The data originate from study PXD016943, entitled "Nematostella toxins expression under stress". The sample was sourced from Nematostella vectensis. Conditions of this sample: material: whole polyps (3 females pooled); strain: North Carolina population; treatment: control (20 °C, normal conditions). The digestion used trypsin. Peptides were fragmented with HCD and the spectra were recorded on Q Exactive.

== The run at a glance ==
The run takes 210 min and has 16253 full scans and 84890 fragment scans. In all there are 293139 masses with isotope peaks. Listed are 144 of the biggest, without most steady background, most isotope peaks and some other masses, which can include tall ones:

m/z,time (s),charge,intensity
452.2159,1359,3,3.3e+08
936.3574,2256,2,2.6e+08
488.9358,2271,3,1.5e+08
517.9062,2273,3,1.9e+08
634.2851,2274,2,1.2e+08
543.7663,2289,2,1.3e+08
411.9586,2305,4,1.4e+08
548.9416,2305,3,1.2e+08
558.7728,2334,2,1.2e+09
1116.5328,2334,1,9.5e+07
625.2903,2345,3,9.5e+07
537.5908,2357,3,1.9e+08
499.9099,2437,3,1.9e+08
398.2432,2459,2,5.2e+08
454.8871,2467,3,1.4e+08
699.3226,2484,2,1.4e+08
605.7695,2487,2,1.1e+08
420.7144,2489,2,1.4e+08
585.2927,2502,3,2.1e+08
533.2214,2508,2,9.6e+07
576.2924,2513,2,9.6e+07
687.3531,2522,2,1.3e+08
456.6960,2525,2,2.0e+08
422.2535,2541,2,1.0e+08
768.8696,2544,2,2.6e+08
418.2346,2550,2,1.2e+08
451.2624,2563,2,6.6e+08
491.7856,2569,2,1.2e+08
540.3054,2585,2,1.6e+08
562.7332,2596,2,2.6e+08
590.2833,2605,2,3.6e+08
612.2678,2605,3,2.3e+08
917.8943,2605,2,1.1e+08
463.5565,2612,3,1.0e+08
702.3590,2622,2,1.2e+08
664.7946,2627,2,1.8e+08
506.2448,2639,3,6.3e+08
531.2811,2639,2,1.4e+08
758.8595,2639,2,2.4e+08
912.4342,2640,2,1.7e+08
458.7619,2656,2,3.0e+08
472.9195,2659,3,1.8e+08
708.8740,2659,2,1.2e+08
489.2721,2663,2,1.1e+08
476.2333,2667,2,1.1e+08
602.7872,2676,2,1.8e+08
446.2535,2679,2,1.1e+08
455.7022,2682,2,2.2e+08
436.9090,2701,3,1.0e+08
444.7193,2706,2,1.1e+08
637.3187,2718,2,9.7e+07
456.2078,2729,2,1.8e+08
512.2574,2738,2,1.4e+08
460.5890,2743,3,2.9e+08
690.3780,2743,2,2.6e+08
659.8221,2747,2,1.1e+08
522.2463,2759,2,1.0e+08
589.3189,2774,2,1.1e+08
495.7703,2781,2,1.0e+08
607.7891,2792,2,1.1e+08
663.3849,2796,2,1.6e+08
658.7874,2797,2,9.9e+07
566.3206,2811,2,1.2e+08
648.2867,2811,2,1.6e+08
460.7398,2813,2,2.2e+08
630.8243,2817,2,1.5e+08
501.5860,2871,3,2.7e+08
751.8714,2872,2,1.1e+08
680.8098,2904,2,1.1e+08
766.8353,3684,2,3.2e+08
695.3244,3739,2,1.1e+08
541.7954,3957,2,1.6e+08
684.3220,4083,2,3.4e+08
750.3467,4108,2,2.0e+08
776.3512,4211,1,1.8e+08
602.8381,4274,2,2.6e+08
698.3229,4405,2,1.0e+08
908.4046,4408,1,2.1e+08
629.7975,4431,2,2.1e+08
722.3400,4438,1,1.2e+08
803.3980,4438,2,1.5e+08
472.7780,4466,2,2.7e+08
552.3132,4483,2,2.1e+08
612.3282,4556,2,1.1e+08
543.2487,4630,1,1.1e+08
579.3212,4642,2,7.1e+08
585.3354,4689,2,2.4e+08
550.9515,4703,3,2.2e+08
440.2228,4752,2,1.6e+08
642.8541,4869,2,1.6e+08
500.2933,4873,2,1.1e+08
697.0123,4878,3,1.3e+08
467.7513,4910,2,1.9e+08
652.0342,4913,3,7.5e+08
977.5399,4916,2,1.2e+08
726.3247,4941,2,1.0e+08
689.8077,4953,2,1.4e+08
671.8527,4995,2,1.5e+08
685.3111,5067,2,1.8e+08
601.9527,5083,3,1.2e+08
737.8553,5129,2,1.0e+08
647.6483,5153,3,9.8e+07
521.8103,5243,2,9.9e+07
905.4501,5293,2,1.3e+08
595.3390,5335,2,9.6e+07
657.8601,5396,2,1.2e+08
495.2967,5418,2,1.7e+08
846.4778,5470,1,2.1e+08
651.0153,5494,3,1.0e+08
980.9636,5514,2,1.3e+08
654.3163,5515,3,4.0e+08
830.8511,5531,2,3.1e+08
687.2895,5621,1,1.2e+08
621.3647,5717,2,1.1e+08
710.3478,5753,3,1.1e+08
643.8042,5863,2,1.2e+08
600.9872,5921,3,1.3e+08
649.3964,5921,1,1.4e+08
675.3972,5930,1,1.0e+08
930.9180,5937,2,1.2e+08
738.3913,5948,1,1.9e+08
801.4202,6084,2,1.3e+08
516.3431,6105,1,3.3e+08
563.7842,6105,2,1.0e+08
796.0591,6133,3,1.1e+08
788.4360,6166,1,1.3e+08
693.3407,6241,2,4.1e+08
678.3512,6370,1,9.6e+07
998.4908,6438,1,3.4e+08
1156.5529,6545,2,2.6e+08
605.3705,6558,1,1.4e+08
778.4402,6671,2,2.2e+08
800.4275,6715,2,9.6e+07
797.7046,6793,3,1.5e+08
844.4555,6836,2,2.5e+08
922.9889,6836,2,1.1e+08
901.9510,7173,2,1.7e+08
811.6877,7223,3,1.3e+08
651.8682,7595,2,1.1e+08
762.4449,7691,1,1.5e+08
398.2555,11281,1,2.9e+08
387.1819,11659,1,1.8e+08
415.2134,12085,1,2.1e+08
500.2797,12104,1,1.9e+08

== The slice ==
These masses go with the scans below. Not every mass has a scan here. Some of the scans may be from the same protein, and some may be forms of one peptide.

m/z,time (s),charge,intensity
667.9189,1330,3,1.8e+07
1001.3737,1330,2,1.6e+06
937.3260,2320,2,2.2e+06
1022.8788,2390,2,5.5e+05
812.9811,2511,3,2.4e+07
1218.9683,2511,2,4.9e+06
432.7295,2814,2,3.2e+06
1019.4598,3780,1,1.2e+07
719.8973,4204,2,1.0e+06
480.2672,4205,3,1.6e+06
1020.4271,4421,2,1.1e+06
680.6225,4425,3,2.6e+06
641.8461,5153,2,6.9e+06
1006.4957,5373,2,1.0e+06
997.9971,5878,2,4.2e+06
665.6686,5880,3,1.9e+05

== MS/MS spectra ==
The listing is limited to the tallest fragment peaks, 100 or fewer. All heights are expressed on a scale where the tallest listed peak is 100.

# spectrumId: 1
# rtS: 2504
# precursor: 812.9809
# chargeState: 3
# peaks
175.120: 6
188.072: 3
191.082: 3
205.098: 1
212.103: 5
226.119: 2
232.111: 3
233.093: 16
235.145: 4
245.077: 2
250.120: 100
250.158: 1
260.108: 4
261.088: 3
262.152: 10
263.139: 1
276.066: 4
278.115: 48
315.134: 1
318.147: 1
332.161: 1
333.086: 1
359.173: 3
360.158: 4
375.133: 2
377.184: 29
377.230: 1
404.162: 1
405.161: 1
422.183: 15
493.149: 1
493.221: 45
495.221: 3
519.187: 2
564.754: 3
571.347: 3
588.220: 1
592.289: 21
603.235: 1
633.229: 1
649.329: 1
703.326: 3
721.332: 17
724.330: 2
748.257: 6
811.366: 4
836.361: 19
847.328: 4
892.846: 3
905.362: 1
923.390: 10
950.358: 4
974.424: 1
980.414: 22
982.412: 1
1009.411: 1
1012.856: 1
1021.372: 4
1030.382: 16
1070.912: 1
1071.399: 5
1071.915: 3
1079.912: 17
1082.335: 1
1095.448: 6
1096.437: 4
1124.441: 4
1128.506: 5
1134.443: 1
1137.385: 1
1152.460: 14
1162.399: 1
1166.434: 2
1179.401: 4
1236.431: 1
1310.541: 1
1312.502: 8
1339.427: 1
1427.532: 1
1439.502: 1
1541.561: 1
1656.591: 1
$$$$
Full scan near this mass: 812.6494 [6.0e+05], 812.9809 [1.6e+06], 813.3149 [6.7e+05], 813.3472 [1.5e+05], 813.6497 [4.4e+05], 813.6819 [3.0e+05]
Identified fragments:
| m/z | ion |
|---|---|
| 250.12 | a2 |
| 278.12 | b2 |
| 493.22 | y4 |
| 377.18 | b3 |
| 980.41 | y9 |
| 592.29 | y5 |
| 836.36 | y7 |
| 1079.91 | y19^2 |
| 721.33 | y6 |
| 1030.38 | y18^2 |
| 422.18 | y3 |
| 1152.46 | y11 |
| 262.15 | y2 |
| 923.39 | y8 |
| 1312.50 | y12 |
| 1095.45 | y10 |
| 175.12 | y1 |
| 1071.40 | y19-NH3^2 |
| 360.16 | b3-NH3 |
| 1021.37 | y18-H2O^2 |
| 235.15 | internal YV-CO |
| 276.07 | internal C(+57.02)D |
| 260.11 | b2-H2O |
| 950.36 | y17^2 |
| 1124.44 | b9 |
| 1096.44 | a9 |
| 359.17 | b3-H2O |
| 703.33 | y6-H2O |
| 892.85 | y16^2 |
| 261.09 | b2-NH3 |
| 245.08 | internal DE |
| 519.19 | internal C(+57.02)DKD |
| 375.13 | internal VC(+57.02)D |
| 1656.59 | y15 |
| 263.14 | internal YV |
| 1427.53 | y13 |
| 333.09 | internal DC(+57.02)G |
| 1134.44 | y11-H2O |
| 1541.56 | y14 |
| 1009.41 | b8 |
| 404.16 | internal C(+57.02)DK |
| 1070.91 | y19-H2O^2 |
| 405.16 | y3-NH3 |
| 1439.50 | b12-NH3 |
Top candidate: NYVC(+57.02)DKDNDC(+57.02)GDGSDEVAC(+57.02)SR at M+1 (confidence 99%)
Protein: Uncharacterized protein (NEMVEDRAFT_v1g107027, A7S6X5)

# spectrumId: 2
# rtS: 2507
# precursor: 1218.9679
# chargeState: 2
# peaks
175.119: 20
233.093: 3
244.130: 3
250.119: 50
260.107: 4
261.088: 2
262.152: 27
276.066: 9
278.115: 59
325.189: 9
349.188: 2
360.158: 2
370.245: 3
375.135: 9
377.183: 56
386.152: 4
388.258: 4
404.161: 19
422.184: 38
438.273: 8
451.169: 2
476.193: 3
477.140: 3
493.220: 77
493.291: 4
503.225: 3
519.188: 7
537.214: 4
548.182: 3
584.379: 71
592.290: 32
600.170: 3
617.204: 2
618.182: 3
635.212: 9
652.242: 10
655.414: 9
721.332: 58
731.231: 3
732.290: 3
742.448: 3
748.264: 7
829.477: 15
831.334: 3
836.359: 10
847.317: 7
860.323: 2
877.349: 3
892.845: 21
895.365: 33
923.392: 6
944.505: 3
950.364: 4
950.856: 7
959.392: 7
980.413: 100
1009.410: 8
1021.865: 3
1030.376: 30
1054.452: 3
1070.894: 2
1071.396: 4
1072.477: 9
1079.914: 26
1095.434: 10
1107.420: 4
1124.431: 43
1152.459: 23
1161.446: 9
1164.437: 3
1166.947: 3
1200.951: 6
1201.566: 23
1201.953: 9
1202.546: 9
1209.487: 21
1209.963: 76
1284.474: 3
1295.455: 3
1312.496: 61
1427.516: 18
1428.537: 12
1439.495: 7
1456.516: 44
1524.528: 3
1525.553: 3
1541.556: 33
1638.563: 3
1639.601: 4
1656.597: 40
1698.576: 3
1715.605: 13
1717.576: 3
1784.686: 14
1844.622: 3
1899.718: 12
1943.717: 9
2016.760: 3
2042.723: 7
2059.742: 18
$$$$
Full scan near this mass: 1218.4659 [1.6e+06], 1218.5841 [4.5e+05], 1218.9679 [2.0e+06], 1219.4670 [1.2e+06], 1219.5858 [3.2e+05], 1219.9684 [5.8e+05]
Identified fragments:
| m/z | ion |
|---|---|
| 980.41 | y9 |
| 493.22 | y4 |
| 1209.96 | precursor-NH3^2 |
| 1312.50 | y12 |
| 278.12 | b2 |
| 721.33 | y6 |
| 377.18 | b3 |
| 250.12 | a2 |
| 1456.52 | b12 |
| 1124.43 | b9 |
| 1656.60 | y15 |
| 422.18 | y3 |
| 895.37 | b7 |
| 1541.56 | y14 |
| 592.29 | y5 |
| 1030.38 | y18^2 |
| 262.15 | y2 |
| 1079.91 | y19^2 |
| 1152.46 | y11 |
| 892.85 | y16^2 |
| 175.12 | y1 |
| 404.16 | internal C(+57.02)DK |
| 1427.52 | y13 |
| 2059.74 | y18 |
| 1784.69 | y16 |
| 1715.61 | b15 |
| 1899.72 | y17 |
| 836.36 | y7 |
| 652.24 | b5 |
| 1095.43 | y10 |
| 276.07 | internal C(+57.02)D |
| 375.14 | internal VC(+57.02)D |
| 1943.72 | b17 |
| 635.21 | b5-NH3 |
| 1161.45 | y20^2 |
| 1009.41 | b8 |
| 519.19 | internal C(+57.02)DKD |
| 748.26 | b13-H2O^2 |
| 2042.72 | y18-NH3 |
| 1439.50 | b12-NH3 |
| 923.39 | y8 |
| 950.36 | y17^2 |
| 260.11 | b2-H2O |
| 1071.40 | y19-NH3^2 |
| 537.21 | b4 |
| 1107.42 | b9-NH3 |
| 877.35 | b7-H2O |
| 1021.87 | y18-NH3^2 |
| 244.13 | internal DK |
| 1844.62 | b16 |
| 476.19 | y4-NH3 |
| 1284.47 | b10 |
| 1524.53 | y14-NH3 |
| 1295.46 | y12-NH3 |
| 1698.58 | b15-NH3 |
| 1070.89 | y19-H2O^2 |
| 349.19 | a3 |
| 360.16 | b3-NH3 |
| 261.09 | b2-NH3 |
Top candidate: NYVC(+57.02)DKDNDC(+57.02)GDGSDEVAC(+57.02)SR at M+1 (confidence 99%)
Protein: Uncharacterized protein (NEMVEDRAFT_v1g107027, A7S6X5)

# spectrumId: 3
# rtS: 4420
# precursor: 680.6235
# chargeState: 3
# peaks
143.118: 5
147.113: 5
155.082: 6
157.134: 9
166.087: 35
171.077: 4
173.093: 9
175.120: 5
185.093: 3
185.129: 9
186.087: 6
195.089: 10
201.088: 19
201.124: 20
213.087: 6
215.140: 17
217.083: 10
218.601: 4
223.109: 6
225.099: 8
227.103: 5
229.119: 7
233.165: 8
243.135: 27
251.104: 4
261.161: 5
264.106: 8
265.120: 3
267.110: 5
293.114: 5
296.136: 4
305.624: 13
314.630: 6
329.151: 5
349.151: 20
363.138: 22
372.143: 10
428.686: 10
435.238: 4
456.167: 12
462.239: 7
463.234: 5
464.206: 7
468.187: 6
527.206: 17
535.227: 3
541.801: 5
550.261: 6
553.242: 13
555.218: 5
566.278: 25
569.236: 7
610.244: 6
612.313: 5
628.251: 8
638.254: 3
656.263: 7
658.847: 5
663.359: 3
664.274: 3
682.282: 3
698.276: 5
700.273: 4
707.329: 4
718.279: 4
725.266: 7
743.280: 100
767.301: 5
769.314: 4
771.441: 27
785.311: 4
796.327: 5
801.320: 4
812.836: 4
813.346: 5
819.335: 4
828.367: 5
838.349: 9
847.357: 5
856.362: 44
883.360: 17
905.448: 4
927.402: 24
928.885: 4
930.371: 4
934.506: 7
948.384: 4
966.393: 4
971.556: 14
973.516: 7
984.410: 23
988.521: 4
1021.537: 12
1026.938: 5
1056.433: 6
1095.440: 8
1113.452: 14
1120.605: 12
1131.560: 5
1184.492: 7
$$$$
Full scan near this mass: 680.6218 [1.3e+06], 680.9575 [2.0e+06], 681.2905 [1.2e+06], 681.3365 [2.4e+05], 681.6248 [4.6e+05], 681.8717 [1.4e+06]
Identified fragments:
| m/z | ion |
|---|---|
| 743.28 | b7 |
| 856.36 | b8 |
| 166.09 | y1 |
| 927.40 | b9 |
| 984.41 | y8 |
| 363.14 | b7-H2O^2 |
| 201.12 | internal DL-CO |
| 201.09 | internal AE |
| 527.21 | b5 |
| 883.36 | y7 |
| 1113.45 | y9 |
| 553.24 | y4 |
| 305.62 | b6-H2O^2 |
| 456.17 | b4 |
| 428.69 | b8^2 |
| 195.09 | b2 |
| 372.14 | b7^2 |
| 217.08 | internal TD |
| 185.13 | internal LA |
| 838.35 | b8-H2O |
| 173.09 | internal AT |
| 157.13 | internal LA-CO |
| 628.25 | b6 |
| 225.10 | internal HS |
| 264.11 | b5^2 |
| 1095.44 | y9-H2O |
| 1184.49 | y10 |
| 725.27 | b7-H2O |
| 229.12 | internal DL |
| 464.21 | b9^2 |
| 314.63 | b6^2 |
| 610.24 | b6-H2O |
| 223.11 | internal SY-CO |
| 155.08 | internal AT-H2O |
| 468.19 | internal SNEH |
| 847.36 | b16-H2O^2 |
| 329.15 | y2 |
| 796.33 | y6 |
| 828.37 | a8 |
| 267.11 | internal EH |
| 296.14 | b3 |
| 928.89 | b17-H2O^2 |
| 812.84 | b15^2 |
| 966.39 | y8-H2O |
| 251.10 | internal SY |
| 682.28 | y5 |
| 664.27 | y5-H2O |
| 535.23 | y4-H2O |
Top candidate: HGTC(+57.02)ATDLAETSNEHSYF (confidence 99%)
Protein: Uncharacterized protein (NEMVEDRAFT_v1g238706, A7RJ98) (or a close relative)

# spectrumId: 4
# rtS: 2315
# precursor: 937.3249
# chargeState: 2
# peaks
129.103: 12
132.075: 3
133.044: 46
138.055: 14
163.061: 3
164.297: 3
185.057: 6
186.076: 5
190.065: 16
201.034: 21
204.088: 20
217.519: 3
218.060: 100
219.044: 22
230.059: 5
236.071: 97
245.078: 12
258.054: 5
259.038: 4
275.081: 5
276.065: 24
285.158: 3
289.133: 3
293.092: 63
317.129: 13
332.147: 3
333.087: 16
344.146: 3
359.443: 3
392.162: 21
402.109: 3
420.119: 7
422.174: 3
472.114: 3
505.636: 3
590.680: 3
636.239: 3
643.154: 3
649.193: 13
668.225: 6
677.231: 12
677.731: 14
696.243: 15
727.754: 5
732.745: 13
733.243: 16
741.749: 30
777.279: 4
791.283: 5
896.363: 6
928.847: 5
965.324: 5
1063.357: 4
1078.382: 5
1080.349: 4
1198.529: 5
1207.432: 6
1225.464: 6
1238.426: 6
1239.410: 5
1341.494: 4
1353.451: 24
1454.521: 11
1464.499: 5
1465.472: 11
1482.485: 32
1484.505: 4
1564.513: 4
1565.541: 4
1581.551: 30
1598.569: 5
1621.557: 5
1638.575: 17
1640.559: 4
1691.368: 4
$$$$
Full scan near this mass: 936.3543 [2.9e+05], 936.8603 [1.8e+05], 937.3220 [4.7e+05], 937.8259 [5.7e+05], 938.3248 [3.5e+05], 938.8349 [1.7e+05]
Identified fragments:
| m/z | ion |
|---|---|
| 218.06 | y2-H2O |
| 236.07 | y2 |
| 293.09 | y3 |
| 133.04 | a1 |
| 1482.49 | b13 |
| 741.75 | b13^2 |
| 1581.55 | b14 |
| 276.07 | b2 |
| 1353.45 | b12 |
| 392.16 | y4 |
| 1638.58 | b15 |
| 733.24 | b13-NH3^2 |
| 333.09 | b3 |
| 677.73 | b12^2 13C |
| 649.19 | b6 |
| 317.13 | internal VGC(+57.02) |
| 732.75 | b13-H2O^2 |
| 245.08 | internal DE |
| 677.23 | b12^2 |
| 1454.52 | y13 |
| 1465.47 | b13-NH3 |
| 420.12 | b4 |
| 1238.43 | b11 |
| 668.23 | b12-H2O^2 |
| 1225.46 | y11 |
| 1207.43 | y11-H2O |
| 1598.57 | y15 |
| 1464.50 | b13-H2O |
| 258.05 | b2-H2O |
| 965.32 | b8 |
| 791.28 | b14^2 |
| 1621.56 | b15-NH3 |
| 727.75 | y13^2 |
| 275.08 | y3-H2O |
| 1080.35 | b9 |
| 1564.51 | b14-NH3 |
| 344.15 | internal DEV |
| 636.24 | y6 |
| 402.11 | b4-H2O |
Top candidate: C(+57.02)DGSNDC(+57.02)RDGTDEVGC(+57.02)G (confidence 99%)
Protein: Uncharacterized protein (NEMVEDRAFT_v1g107027, A7S6X5)

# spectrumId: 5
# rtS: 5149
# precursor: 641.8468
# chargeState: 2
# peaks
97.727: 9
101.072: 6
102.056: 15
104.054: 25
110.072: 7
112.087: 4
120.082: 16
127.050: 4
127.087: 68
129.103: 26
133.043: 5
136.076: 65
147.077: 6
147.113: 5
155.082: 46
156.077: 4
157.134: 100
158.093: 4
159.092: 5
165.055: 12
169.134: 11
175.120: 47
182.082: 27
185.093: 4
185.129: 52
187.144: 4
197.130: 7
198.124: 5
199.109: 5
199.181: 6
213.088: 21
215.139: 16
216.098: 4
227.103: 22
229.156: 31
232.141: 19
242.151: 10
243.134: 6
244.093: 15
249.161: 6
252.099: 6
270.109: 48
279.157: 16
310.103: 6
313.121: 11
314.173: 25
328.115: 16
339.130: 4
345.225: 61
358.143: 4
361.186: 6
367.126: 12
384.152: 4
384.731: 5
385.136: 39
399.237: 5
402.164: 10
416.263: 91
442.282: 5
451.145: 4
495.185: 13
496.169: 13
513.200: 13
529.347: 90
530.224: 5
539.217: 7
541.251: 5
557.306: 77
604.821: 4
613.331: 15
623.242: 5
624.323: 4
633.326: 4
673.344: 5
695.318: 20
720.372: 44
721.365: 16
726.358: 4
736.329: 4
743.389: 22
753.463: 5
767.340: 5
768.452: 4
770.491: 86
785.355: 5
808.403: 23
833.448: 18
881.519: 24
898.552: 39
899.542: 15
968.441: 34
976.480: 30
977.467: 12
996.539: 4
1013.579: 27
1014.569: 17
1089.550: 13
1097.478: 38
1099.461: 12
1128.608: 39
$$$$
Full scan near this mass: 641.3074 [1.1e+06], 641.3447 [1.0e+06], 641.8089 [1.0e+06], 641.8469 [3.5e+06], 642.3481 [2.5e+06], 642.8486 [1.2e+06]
Identified fragments:
| m/z | ion |
|---|---|
| 157.13 | internal LA-CO |
| 416.26 | y4 |
| 529.35 | y5 |
| 770.49 | y7 |
| 127.09 | a2 |
| 345.23 | y3 |
| 185.13 | internal LA |
| 270.11 | b3 |
| 175.12 | y1 |
| 155.08 | b2 |
| 385.14 | b4 |
| 1128.61 | y10 |
| 898.55 | y8 |
| 1013.58 | y9 |
| 881.52 | y8-NH3 |
| 213.09 | internal PD |
| 328.12 | internal PDD |
| 613.33 | y11^2 |
| 244.09 | internal DQ |
| 495.19 | b5-H2O |
| 513.20 | b5 |
| 496.17 | b5-NH3 |
| 977.47 | b10-H2O |
| 367.13 | b4-H2O |
| 242.15 | internal QL |
| 252.10 | b3-H2O |
| 101.07 | imm. Q |
| 753.46 | y7-NH3 |
| 623.24 | b6-H2O |
| 399.24 | y4-NH3 |
| 736.33 | b7-H2O |
| 216.10 | internal DQ-CO |
| 185.09 | internal PD-CO |
| 158.09 | y1-NH3 |
| 633.33 | precursor-NH3^2 |
| 112.09 | imm. R-NH3 |
| 604.82 | y11-NH3^2 |
Top candidate: GPDDQQLLAGIR (confidence 99%)
Protein: Uncharacterized protein (NEMVEDRAFT_v1g238706, A7RJ98)

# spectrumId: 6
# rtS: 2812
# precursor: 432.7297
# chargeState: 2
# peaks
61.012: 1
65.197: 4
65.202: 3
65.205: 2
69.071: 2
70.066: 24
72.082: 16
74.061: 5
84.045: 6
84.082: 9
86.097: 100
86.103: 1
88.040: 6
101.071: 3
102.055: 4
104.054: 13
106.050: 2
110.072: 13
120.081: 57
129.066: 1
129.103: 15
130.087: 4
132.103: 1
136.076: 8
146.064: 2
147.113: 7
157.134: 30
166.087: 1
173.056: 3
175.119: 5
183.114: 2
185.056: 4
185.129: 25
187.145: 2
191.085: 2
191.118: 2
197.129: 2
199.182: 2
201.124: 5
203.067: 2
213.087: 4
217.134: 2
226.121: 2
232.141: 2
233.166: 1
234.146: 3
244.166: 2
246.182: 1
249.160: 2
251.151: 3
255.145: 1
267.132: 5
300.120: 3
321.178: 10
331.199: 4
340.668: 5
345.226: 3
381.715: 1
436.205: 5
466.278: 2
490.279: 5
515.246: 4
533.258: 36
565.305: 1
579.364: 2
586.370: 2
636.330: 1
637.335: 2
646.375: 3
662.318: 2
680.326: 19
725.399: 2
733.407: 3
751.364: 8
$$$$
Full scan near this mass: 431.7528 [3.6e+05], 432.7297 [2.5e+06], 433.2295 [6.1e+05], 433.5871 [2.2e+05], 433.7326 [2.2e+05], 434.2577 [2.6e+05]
Identified fragments:
| m/z | ion |
|---|---|
| 86.10 | imm. L/I |
| 120.08 | imm. F |
| 533.26 | y5 |
| 157.13 | a2 |
| 185.13 | b2 |
| 70.07 | imm. P |
| 680.33 | y6 |
| 129.10 | y1-H2O |
| 321.18 | y3 |
| 84.08 | imm. K-NH3 |
| 751.36 | y7 |
| 147.11 | y1 |
| 88.04 | imm. D |
| 267.13 | y5^2 |
| 340.67 | y6^2 |
| 436.21 | y4 |
| 185.06 | internal DS-H2O |
| 515.25 | y5-H2O |
| 130.09 | y1-NH3 |
| 213.09 | internal PD |
| 300.12 | internal PDS |
| 234.15 | y2 |
| 662.32 | y6-H2O |
| 203.07 | internal DS |
Top candidate: LAFPDSSK (confidence 99%)
Protein: Uncharacterized protein (NEMVEDRAFT_v1g238706, A7RJ98)

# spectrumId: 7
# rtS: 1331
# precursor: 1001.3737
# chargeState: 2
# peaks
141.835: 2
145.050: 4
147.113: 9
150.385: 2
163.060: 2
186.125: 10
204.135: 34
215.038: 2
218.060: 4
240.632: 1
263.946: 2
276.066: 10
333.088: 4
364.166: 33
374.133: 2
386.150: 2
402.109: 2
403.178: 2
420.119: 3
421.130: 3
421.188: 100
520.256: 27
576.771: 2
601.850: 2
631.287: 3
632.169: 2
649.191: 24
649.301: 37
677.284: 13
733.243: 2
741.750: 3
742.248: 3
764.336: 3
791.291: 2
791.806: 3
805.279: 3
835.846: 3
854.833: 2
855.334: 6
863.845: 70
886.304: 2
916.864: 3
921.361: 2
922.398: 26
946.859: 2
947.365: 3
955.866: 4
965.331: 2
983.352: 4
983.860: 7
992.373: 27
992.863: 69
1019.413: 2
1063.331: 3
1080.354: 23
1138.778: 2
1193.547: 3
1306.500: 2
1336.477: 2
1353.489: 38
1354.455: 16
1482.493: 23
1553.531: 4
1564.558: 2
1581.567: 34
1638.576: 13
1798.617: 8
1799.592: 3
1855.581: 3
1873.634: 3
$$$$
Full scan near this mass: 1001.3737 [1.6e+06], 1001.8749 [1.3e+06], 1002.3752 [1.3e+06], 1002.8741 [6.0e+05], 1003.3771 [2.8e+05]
Against scan 4, this peptide measures about 128.10 Da heavier. The peaks in common include that scan's b6, b8, b9, b13, b13^2, b14, b14^2 and b15. Shifted by that mass: scan 4's y2 to 364.17 (y3 here), y3 to 421.19 (y4 here), y4 to 520.26 (y5 here), y6 to 764.34 (y7 here).
Identified fragments:
| m/z | ion |
|---|---|
| 421.19 | y4 |
| 863.85 | y16^2 |
| 992.86 | precursor-NH3^2 |
| 649.30 | y6 |
| 204.14 | y2 |
| 1581.57 | b14 |
| 364.17 | y3 |
| 992.37 | precursor-H2O^2 |
| 520.26 | y5 |
| 922.40 | y9 |
| 649.19 | b6 |
| 1482.49 | b13 |
| 1080.35 | b9 |
| 1638.58 | b15 |
| 677.28 | y12^2 |
| 276.07 | b2 |
| 186.13 | y2-H2O |
| 147.11 | y1 |
| 1798.62 | b16 |
| 855.33 | y16-NH3^2 |
| 333.09 | b3 |
| 218.06 | internal GC(+57.02) |
| 420.12 | b4 |
| 1063.33 | b9-NH3 |
| 742.25 | b13^2 13C |
| 631.29 | y6-H2O |
| 764.34 | y7 |
| 741.75 | b13^2 |
| 632.17 | b6-NH3 |
| 1019.41 | y10-H2O |
| 854.83 | y16-H2O^2 |
| 374.13 | internal DGSN |
| 791.29 | b14^2 |
| 733.24 | b13-NH3^2 |
| 965.33 | b8 |
| 403.18 | y4-H2O |
| 402.11 | b4-H2O |
| 921.36 | y17^2 |
Top candidate: C(+57.02)DGSNDC(+57.02)RDGTDEVGC(+57.02)GK (confidence 99%)
Protein: Uncharacterized protein (NEMVEDRAFT_v1g107027, A7S6X5)

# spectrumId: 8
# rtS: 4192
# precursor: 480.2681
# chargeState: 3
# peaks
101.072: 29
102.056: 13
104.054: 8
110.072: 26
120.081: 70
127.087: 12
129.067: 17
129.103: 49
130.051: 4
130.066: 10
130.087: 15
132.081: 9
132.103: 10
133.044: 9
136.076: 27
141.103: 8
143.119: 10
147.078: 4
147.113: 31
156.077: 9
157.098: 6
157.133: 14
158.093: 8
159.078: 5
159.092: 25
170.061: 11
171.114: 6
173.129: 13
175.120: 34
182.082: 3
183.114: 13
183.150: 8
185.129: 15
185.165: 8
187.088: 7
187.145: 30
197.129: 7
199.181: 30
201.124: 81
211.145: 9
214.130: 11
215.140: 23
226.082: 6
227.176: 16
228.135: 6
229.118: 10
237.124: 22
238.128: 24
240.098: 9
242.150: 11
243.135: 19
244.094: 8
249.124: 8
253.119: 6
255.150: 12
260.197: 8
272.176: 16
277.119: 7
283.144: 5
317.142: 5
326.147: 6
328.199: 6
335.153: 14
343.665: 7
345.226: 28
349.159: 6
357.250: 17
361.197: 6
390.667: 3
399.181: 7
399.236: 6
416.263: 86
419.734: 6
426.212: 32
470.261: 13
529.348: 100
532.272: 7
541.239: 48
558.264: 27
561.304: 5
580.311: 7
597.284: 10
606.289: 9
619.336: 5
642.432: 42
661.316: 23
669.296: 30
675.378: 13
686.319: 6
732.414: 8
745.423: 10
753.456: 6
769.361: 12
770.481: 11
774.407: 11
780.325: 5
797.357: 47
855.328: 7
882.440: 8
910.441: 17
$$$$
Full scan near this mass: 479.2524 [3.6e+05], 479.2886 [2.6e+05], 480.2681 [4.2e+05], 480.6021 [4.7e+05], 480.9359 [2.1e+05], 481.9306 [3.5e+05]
Against scan 5, this peptide measures about 156.10 Da heavier. The peaks in common include scan 5's y1, y3, y4 and y5. Moved by the same mass: that scan's b3 to 426.21 (b4 here), b4 to 541.24 (b5 here), b5 to 669.30 (b6 here).
Identified fragments:
| m/z | ion |
|---|---|
| 529.35 | y5 |
| 416.26 | y4 |
| 541.24 | b5 |
| 797.36 | b7 |
| 642.43 | y6 |
| 175.12 | y1 |
| 426.21 | b4 |
| 669.30 | b6 |
| 101.07 | imm. Q |
| 345.23 | y3 |
| 910.44 | b8 |
| 335.15 | b6^2 |
| 769.36 | a7 |
| 242.15 | internal LAG |
| 214.13 | b2 |
| 882.44 | a8 |
| 158.09 | y1-NH3 |
| 399.18 | b7^2 |
| 328.20 | y3-NH3 |
| 399.24 | y4-NH3 |
| 326.15 | b6-H2O^2 |
| 780.33 | b7-NH3 |
| 390.67 | b7-NH3^2 |
Top candidate: RGPDDQQLLAGIR (confidence 99%)
Protein: Uncharacterized protein (NEMVEDRAFT_v1g238706, A7RJ98)

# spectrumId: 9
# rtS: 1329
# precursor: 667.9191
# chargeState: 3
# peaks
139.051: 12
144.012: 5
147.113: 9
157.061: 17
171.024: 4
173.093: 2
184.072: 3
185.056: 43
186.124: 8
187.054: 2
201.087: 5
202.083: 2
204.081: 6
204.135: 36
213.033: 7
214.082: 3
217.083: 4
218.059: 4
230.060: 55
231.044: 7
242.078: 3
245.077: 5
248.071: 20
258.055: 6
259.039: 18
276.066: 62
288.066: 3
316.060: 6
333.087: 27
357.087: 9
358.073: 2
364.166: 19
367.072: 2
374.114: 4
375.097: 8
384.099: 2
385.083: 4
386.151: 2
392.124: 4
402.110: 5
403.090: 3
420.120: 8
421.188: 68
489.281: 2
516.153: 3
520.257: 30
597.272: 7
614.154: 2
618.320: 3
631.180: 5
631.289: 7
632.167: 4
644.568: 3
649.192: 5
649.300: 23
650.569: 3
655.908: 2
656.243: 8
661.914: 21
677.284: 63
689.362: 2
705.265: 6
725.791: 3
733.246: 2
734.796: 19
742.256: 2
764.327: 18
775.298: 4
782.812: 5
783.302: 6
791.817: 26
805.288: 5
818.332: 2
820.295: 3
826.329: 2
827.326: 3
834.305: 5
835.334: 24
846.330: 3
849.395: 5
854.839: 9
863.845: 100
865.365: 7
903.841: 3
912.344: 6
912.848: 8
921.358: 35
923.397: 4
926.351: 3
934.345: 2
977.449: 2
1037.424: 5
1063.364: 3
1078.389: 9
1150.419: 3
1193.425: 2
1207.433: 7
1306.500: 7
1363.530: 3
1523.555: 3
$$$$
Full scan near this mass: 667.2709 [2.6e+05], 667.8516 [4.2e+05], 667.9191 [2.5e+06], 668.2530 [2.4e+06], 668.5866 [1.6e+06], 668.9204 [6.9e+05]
The same neutral mass as scan 7, in a different charge state and at about the same time. Shared peaks include scan 7's y3, y4, y5, y6, y7, y12^2, y16^2 and y17^2.
Identified fragments:
| m/z | ion |
|---|---|
| 863.85 | y16^2 |
| 421.19 | y4 |
| 677.28 | y12^2 |
| 276.07 | b2 |
| 204.14 | y2 |
| 921.36 | y17^2 |
| 520.26 | y5 |
| 333.09 | b3 |
| 791.82 | y14^2 |
| 835.33 | y15^2 |
| 649.30 | y6 |
| 661.91 | precursor-H2O^3 |
| 248.07 | a2 |
| 734.80 | y13^2 |
| 364.17 | y3 |
| 764.33 | y7 |
| 854.84 | y16-H2O^2 |
| 147.11 | y1 |
| 186.12 | y2-H2O |
| 912.85 | y17-NH3^2 |
| 420.12 | b4 |
| 631.29 | y6-H2O |
| 597.27 | y11^2 |
| 258.06 | b2-H2O |
| 783.30 | y14-NH3^2 |
| 649.19 | b6 |
| 1037.42 | y10 |
| 782.81 | y14-H2O^2 |
| 245.08 | internal DE |
| 631.18 | b6-H2O |
| 402.11 | b4-H2O |
| 632.17 | b6-NH3 |
| 392.12 | a4 |
| 217.08 | internal TD |
| 218.06 | internal GC(+57.02) |
| 184.07 | internal SN-H2O |
| 725.79 | y13-H2O^2 |
| 516.15 | b5-H2O |
| 826.33 | y15-H2O^2 |
| 202.08 | internal SN |
Top candidate: C(+57.02)DGSNDC(+57.02)RDGTDEVGC(+57.02)GK (confidence 99%)
Protein: Uncharacterized protein (NEMVEDRAFT_v1g107027, A7S6X5)

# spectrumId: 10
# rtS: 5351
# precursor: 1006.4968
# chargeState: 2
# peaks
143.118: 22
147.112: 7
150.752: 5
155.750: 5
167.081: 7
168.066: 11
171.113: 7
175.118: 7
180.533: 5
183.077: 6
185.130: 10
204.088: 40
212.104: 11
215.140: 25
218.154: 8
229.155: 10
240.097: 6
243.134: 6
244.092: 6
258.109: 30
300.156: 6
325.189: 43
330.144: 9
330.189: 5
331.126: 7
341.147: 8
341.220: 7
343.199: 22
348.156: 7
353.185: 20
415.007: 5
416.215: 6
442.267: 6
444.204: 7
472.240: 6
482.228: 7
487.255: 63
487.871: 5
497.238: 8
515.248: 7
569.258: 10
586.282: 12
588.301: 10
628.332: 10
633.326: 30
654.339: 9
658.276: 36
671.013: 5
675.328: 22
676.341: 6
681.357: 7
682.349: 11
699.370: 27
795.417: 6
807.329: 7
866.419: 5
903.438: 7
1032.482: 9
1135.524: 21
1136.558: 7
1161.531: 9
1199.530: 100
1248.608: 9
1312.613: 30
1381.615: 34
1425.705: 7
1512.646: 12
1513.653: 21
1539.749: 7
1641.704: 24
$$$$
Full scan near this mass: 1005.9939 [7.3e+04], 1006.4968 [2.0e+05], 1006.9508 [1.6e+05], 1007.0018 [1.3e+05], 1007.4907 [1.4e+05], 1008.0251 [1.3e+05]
Identified fragments:
| m/z | ion |
|---|---|
| 1199.53 | y10 |
| 325.19 | b4-H2O |
| 1312.61 | y11 |
| 699.37 | b7 |
| 343.20 | b4 |
| 1135.52 | y10-CH4SO |
| 586.28 | b6 |
| 682.35 | b7-NH3 |
| 185.13 | b2 |
| 569.26 | b6-NH3 |
| 229.16 | y2-NH3 |
| 1248.61 | y11-CH4SO |
| 341.22 | internal NII |
| 331.13 | internal SEN |
| 1539.75 | y13 |
| 681.36 | b7-H2O |
| 1425.71 | y12 |
| 147.11 | y1 |
| 472.24 | b5 |
| 795.42 | b8-NH3 |
Top candidate: ALASENIIPSDDQM(+15.99)YTVK at M+1 (confidence 80%); ALASENIIP(+15.99)SDDQMYTVK at M+1 (confidence 5%)
Protein: Uncharacterized protein (NEMVEDRAFT_v1g238706, A7RJ98)

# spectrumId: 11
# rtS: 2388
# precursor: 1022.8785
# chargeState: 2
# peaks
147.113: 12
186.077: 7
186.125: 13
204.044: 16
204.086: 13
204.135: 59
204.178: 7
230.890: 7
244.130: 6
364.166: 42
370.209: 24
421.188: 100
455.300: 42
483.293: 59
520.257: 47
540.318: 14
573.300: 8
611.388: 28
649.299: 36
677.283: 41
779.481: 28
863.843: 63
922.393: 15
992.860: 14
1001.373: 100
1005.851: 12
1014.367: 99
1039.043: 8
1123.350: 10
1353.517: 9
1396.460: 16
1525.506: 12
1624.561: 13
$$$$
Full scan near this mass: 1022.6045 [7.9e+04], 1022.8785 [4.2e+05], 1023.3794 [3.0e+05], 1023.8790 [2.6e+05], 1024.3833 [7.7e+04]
Against scan 9, this peptide measures about 43.01 Da heavier. Recurring here: scan 9's y1, y2, y3, y4, y5, y6, y12^2 and y16^2.
Identified fragments:
| m/z | ion |
|---|---|
| 421.19 | y4 |
| 1014.37 | precursor-NH3^2 |
| 863.84 | y16^2 |
| 204.14 | y2 |
| 520.26 | y5 |
| 364.17 | y3 |
| 677.28 | y12^2 |
| 649.30 | y6 |
| 204.04 | b1 |
| 1396.46 | b12 |
| 922.39 | y9 |
| 1624.56 | b14 |
| 186.13 | y2-H2O |
| 147.11 | y1 |
| 1525.51 | b13 |
| 1123.35 | b9 |
Top candidate: (+43.01)-C(+57.02)DGSNDC(+57.02)RDGTDEVGC(+57.02)GK (confidence 90%)
Protein: Uncharacterized protein (NEMVEDRAFT_v1g107027, A7S6X5)

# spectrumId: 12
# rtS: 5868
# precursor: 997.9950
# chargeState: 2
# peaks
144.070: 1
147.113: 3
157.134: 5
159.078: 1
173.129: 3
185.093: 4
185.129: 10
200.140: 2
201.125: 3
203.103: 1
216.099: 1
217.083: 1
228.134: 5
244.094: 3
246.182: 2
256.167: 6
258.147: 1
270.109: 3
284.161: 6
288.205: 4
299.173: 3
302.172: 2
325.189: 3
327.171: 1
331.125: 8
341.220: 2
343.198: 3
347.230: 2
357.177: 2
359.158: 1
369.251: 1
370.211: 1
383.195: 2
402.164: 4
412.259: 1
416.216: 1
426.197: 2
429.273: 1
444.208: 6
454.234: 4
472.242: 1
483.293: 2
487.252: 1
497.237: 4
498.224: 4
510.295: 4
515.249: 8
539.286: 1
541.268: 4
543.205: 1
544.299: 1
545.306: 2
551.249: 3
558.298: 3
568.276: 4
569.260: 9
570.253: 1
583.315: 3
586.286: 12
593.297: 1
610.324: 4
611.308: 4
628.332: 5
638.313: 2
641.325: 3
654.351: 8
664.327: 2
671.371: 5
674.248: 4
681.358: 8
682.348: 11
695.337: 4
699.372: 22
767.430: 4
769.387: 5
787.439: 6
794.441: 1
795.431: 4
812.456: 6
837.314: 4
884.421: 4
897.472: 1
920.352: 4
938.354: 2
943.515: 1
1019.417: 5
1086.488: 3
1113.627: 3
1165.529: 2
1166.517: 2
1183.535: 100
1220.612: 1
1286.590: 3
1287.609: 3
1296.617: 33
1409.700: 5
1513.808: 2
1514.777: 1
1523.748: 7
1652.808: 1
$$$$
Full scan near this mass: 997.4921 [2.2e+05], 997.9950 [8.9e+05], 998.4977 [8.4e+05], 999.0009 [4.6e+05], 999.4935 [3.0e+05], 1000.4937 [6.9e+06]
Identified fragments:
| m/z | ion |
|---|---|
| 1183.54 | y10 |
| 1296.62 | y11 |
| 699.37 | b7 |
| 586.29 | b6 |
| 682.35 | b7-NH3 |
| 185.13 | b2 |
| 569.26 | b6-NH3 |
| 681.36 | b7-H2O |
| 331.13 | internal SEN |
| 1523.75 | y13 |
| 444.21 | internal SENI |
| 256.17 | b3 |
| 812.46 | b8 |
| 228.13 | internal NI |
| 157.13 | a2 |
| 769.39 | y6 |
| 1409.70 | y12 |
| 671.37 | a7 |
| 795.43 | b8-NH3 |
| 185.09 | internal PS |
| 454.23 | b5-H2O |
| 674.25 | internal PSDDQM |
| 568.28 | b6-H2O |
| 510.30 | y4 |
| 402.16 | internal ASEN |
| 884.42 | y7 |
| 201.13 | internal TV |
| 325.19 | b4-H2O |
| 173.13 | internal TV-CO |
| 1086.49 | y9 |
| 244.09 | internal EN |
| 147.11 | y1 |
| 343.20 | b4 |
| 357.18 | internal ENI |
| 1165.53 | y10-H2O |
| 347.23 | y3 |
| 341.22 | internal NII |
| 246.18 | y2 |
| 200.14 | internal NI-CO |
| 1166.52 | y10-NH3 |
| 472.24 | b5 |
| 794.44 | b8-H2O |
| 159.08 | internal AS |
| 543.21 | internal PSDDQ |
| 216.10 | internal EN-CO |
| 217.08 | internal SE |
Top candidate: ALASENIIPSDDQMYTVK (confidence 99%)
Protein: Uncharacterized protein (NEMVEDRAFT_v1g238706, A7RJ98)

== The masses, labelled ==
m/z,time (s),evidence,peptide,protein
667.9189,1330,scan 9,C(+57.02)DGSNDC(+57.02)RDGTDEVGC(+57.02)GK,Uncharacterized protein (A7S6X5)
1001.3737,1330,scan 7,C(+57.02)DGSNDC(+57.02)RDGTDEVGC(+57.02)GK,Uncharacterized protein (A7S6X5)
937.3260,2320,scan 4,C(+57.02)DGSNDC(+57.02)RDGTDEVGC(+57.02)G,Uncharacterized protein (A7S6X5)
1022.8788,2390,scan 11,(+43.01)-C(+57.02)DGSNDC(+57.02)RDGTDEVGC(+57.02)GK,Uncharacterized protein (A7S6X5)
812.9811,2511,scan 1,NYVC(+57.02)DKDNDC(+57.02)GDGSDEVAC(+57.02)SR at M+1,Uncharacterized protein (A7S6X5)
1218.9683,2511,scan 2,NYVC(+57.02)DKDNDC(+57.02)GDGSDEVAC(+57.02)SR at M+1,Uncharacterized protein (A7S6X5)
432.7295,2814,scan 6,LAFPDSSK,Uncharacterized protein (A7RJ98)
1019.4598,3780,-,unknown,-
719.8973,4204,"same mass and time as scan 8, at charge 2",RGPDDQQLLAGIR,Uncharacterized protein (A7RJ98)
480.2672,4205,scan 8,RGPDDQQLLAGIR,Uncharacterized protein (A7RJ98)
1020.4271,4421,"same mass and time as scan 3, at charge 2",HGTC(+57.02)ATDLAETSNEHSYF,Uncharacterized protein (A7RJ98) (or a close relative)
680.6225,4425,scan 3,HGTC(+57.02)ATDLAETSNEHSYF,Uncharacterized protein (A7RJ98) (or a close relative)
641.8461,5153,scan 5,GPDDQQLLAGIR,Uncharacterized protein (A7RJ98)
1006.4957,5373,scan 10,ALASENIIPSDDQM(+15.99)YTVK at M+1 (site uncertain),Uncharacterized protein (A7RJ98)
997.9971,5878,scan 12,ALASENIIPSDDQMYTVK,Uncharacterized protein (A7RJ98)
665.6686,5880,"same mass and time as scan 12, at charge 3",ALASENIIPSDDQMYTVK,Uncharacterized protein (A7RJ98)

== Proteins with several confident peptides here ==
- Scans 1, 2, 4, 7, 9 and 11: 3 peptides of Uncharacterized protein (NEMVEDRAFT_v1g107027, A7S6X5). These scans cover residues 8-25 and 42-62 of its 177 residues.
- Scans 3, 5, 6, 8, 10 and 12: 5 peptides of Uncharacterized protein (NEMVEDRAFT_v1g238706, A7RJ98). These scans cover residues 113-120, 134-151, 166-183 and 203-215 of its 249 residues. 1 of the peptides could also come from a close relative.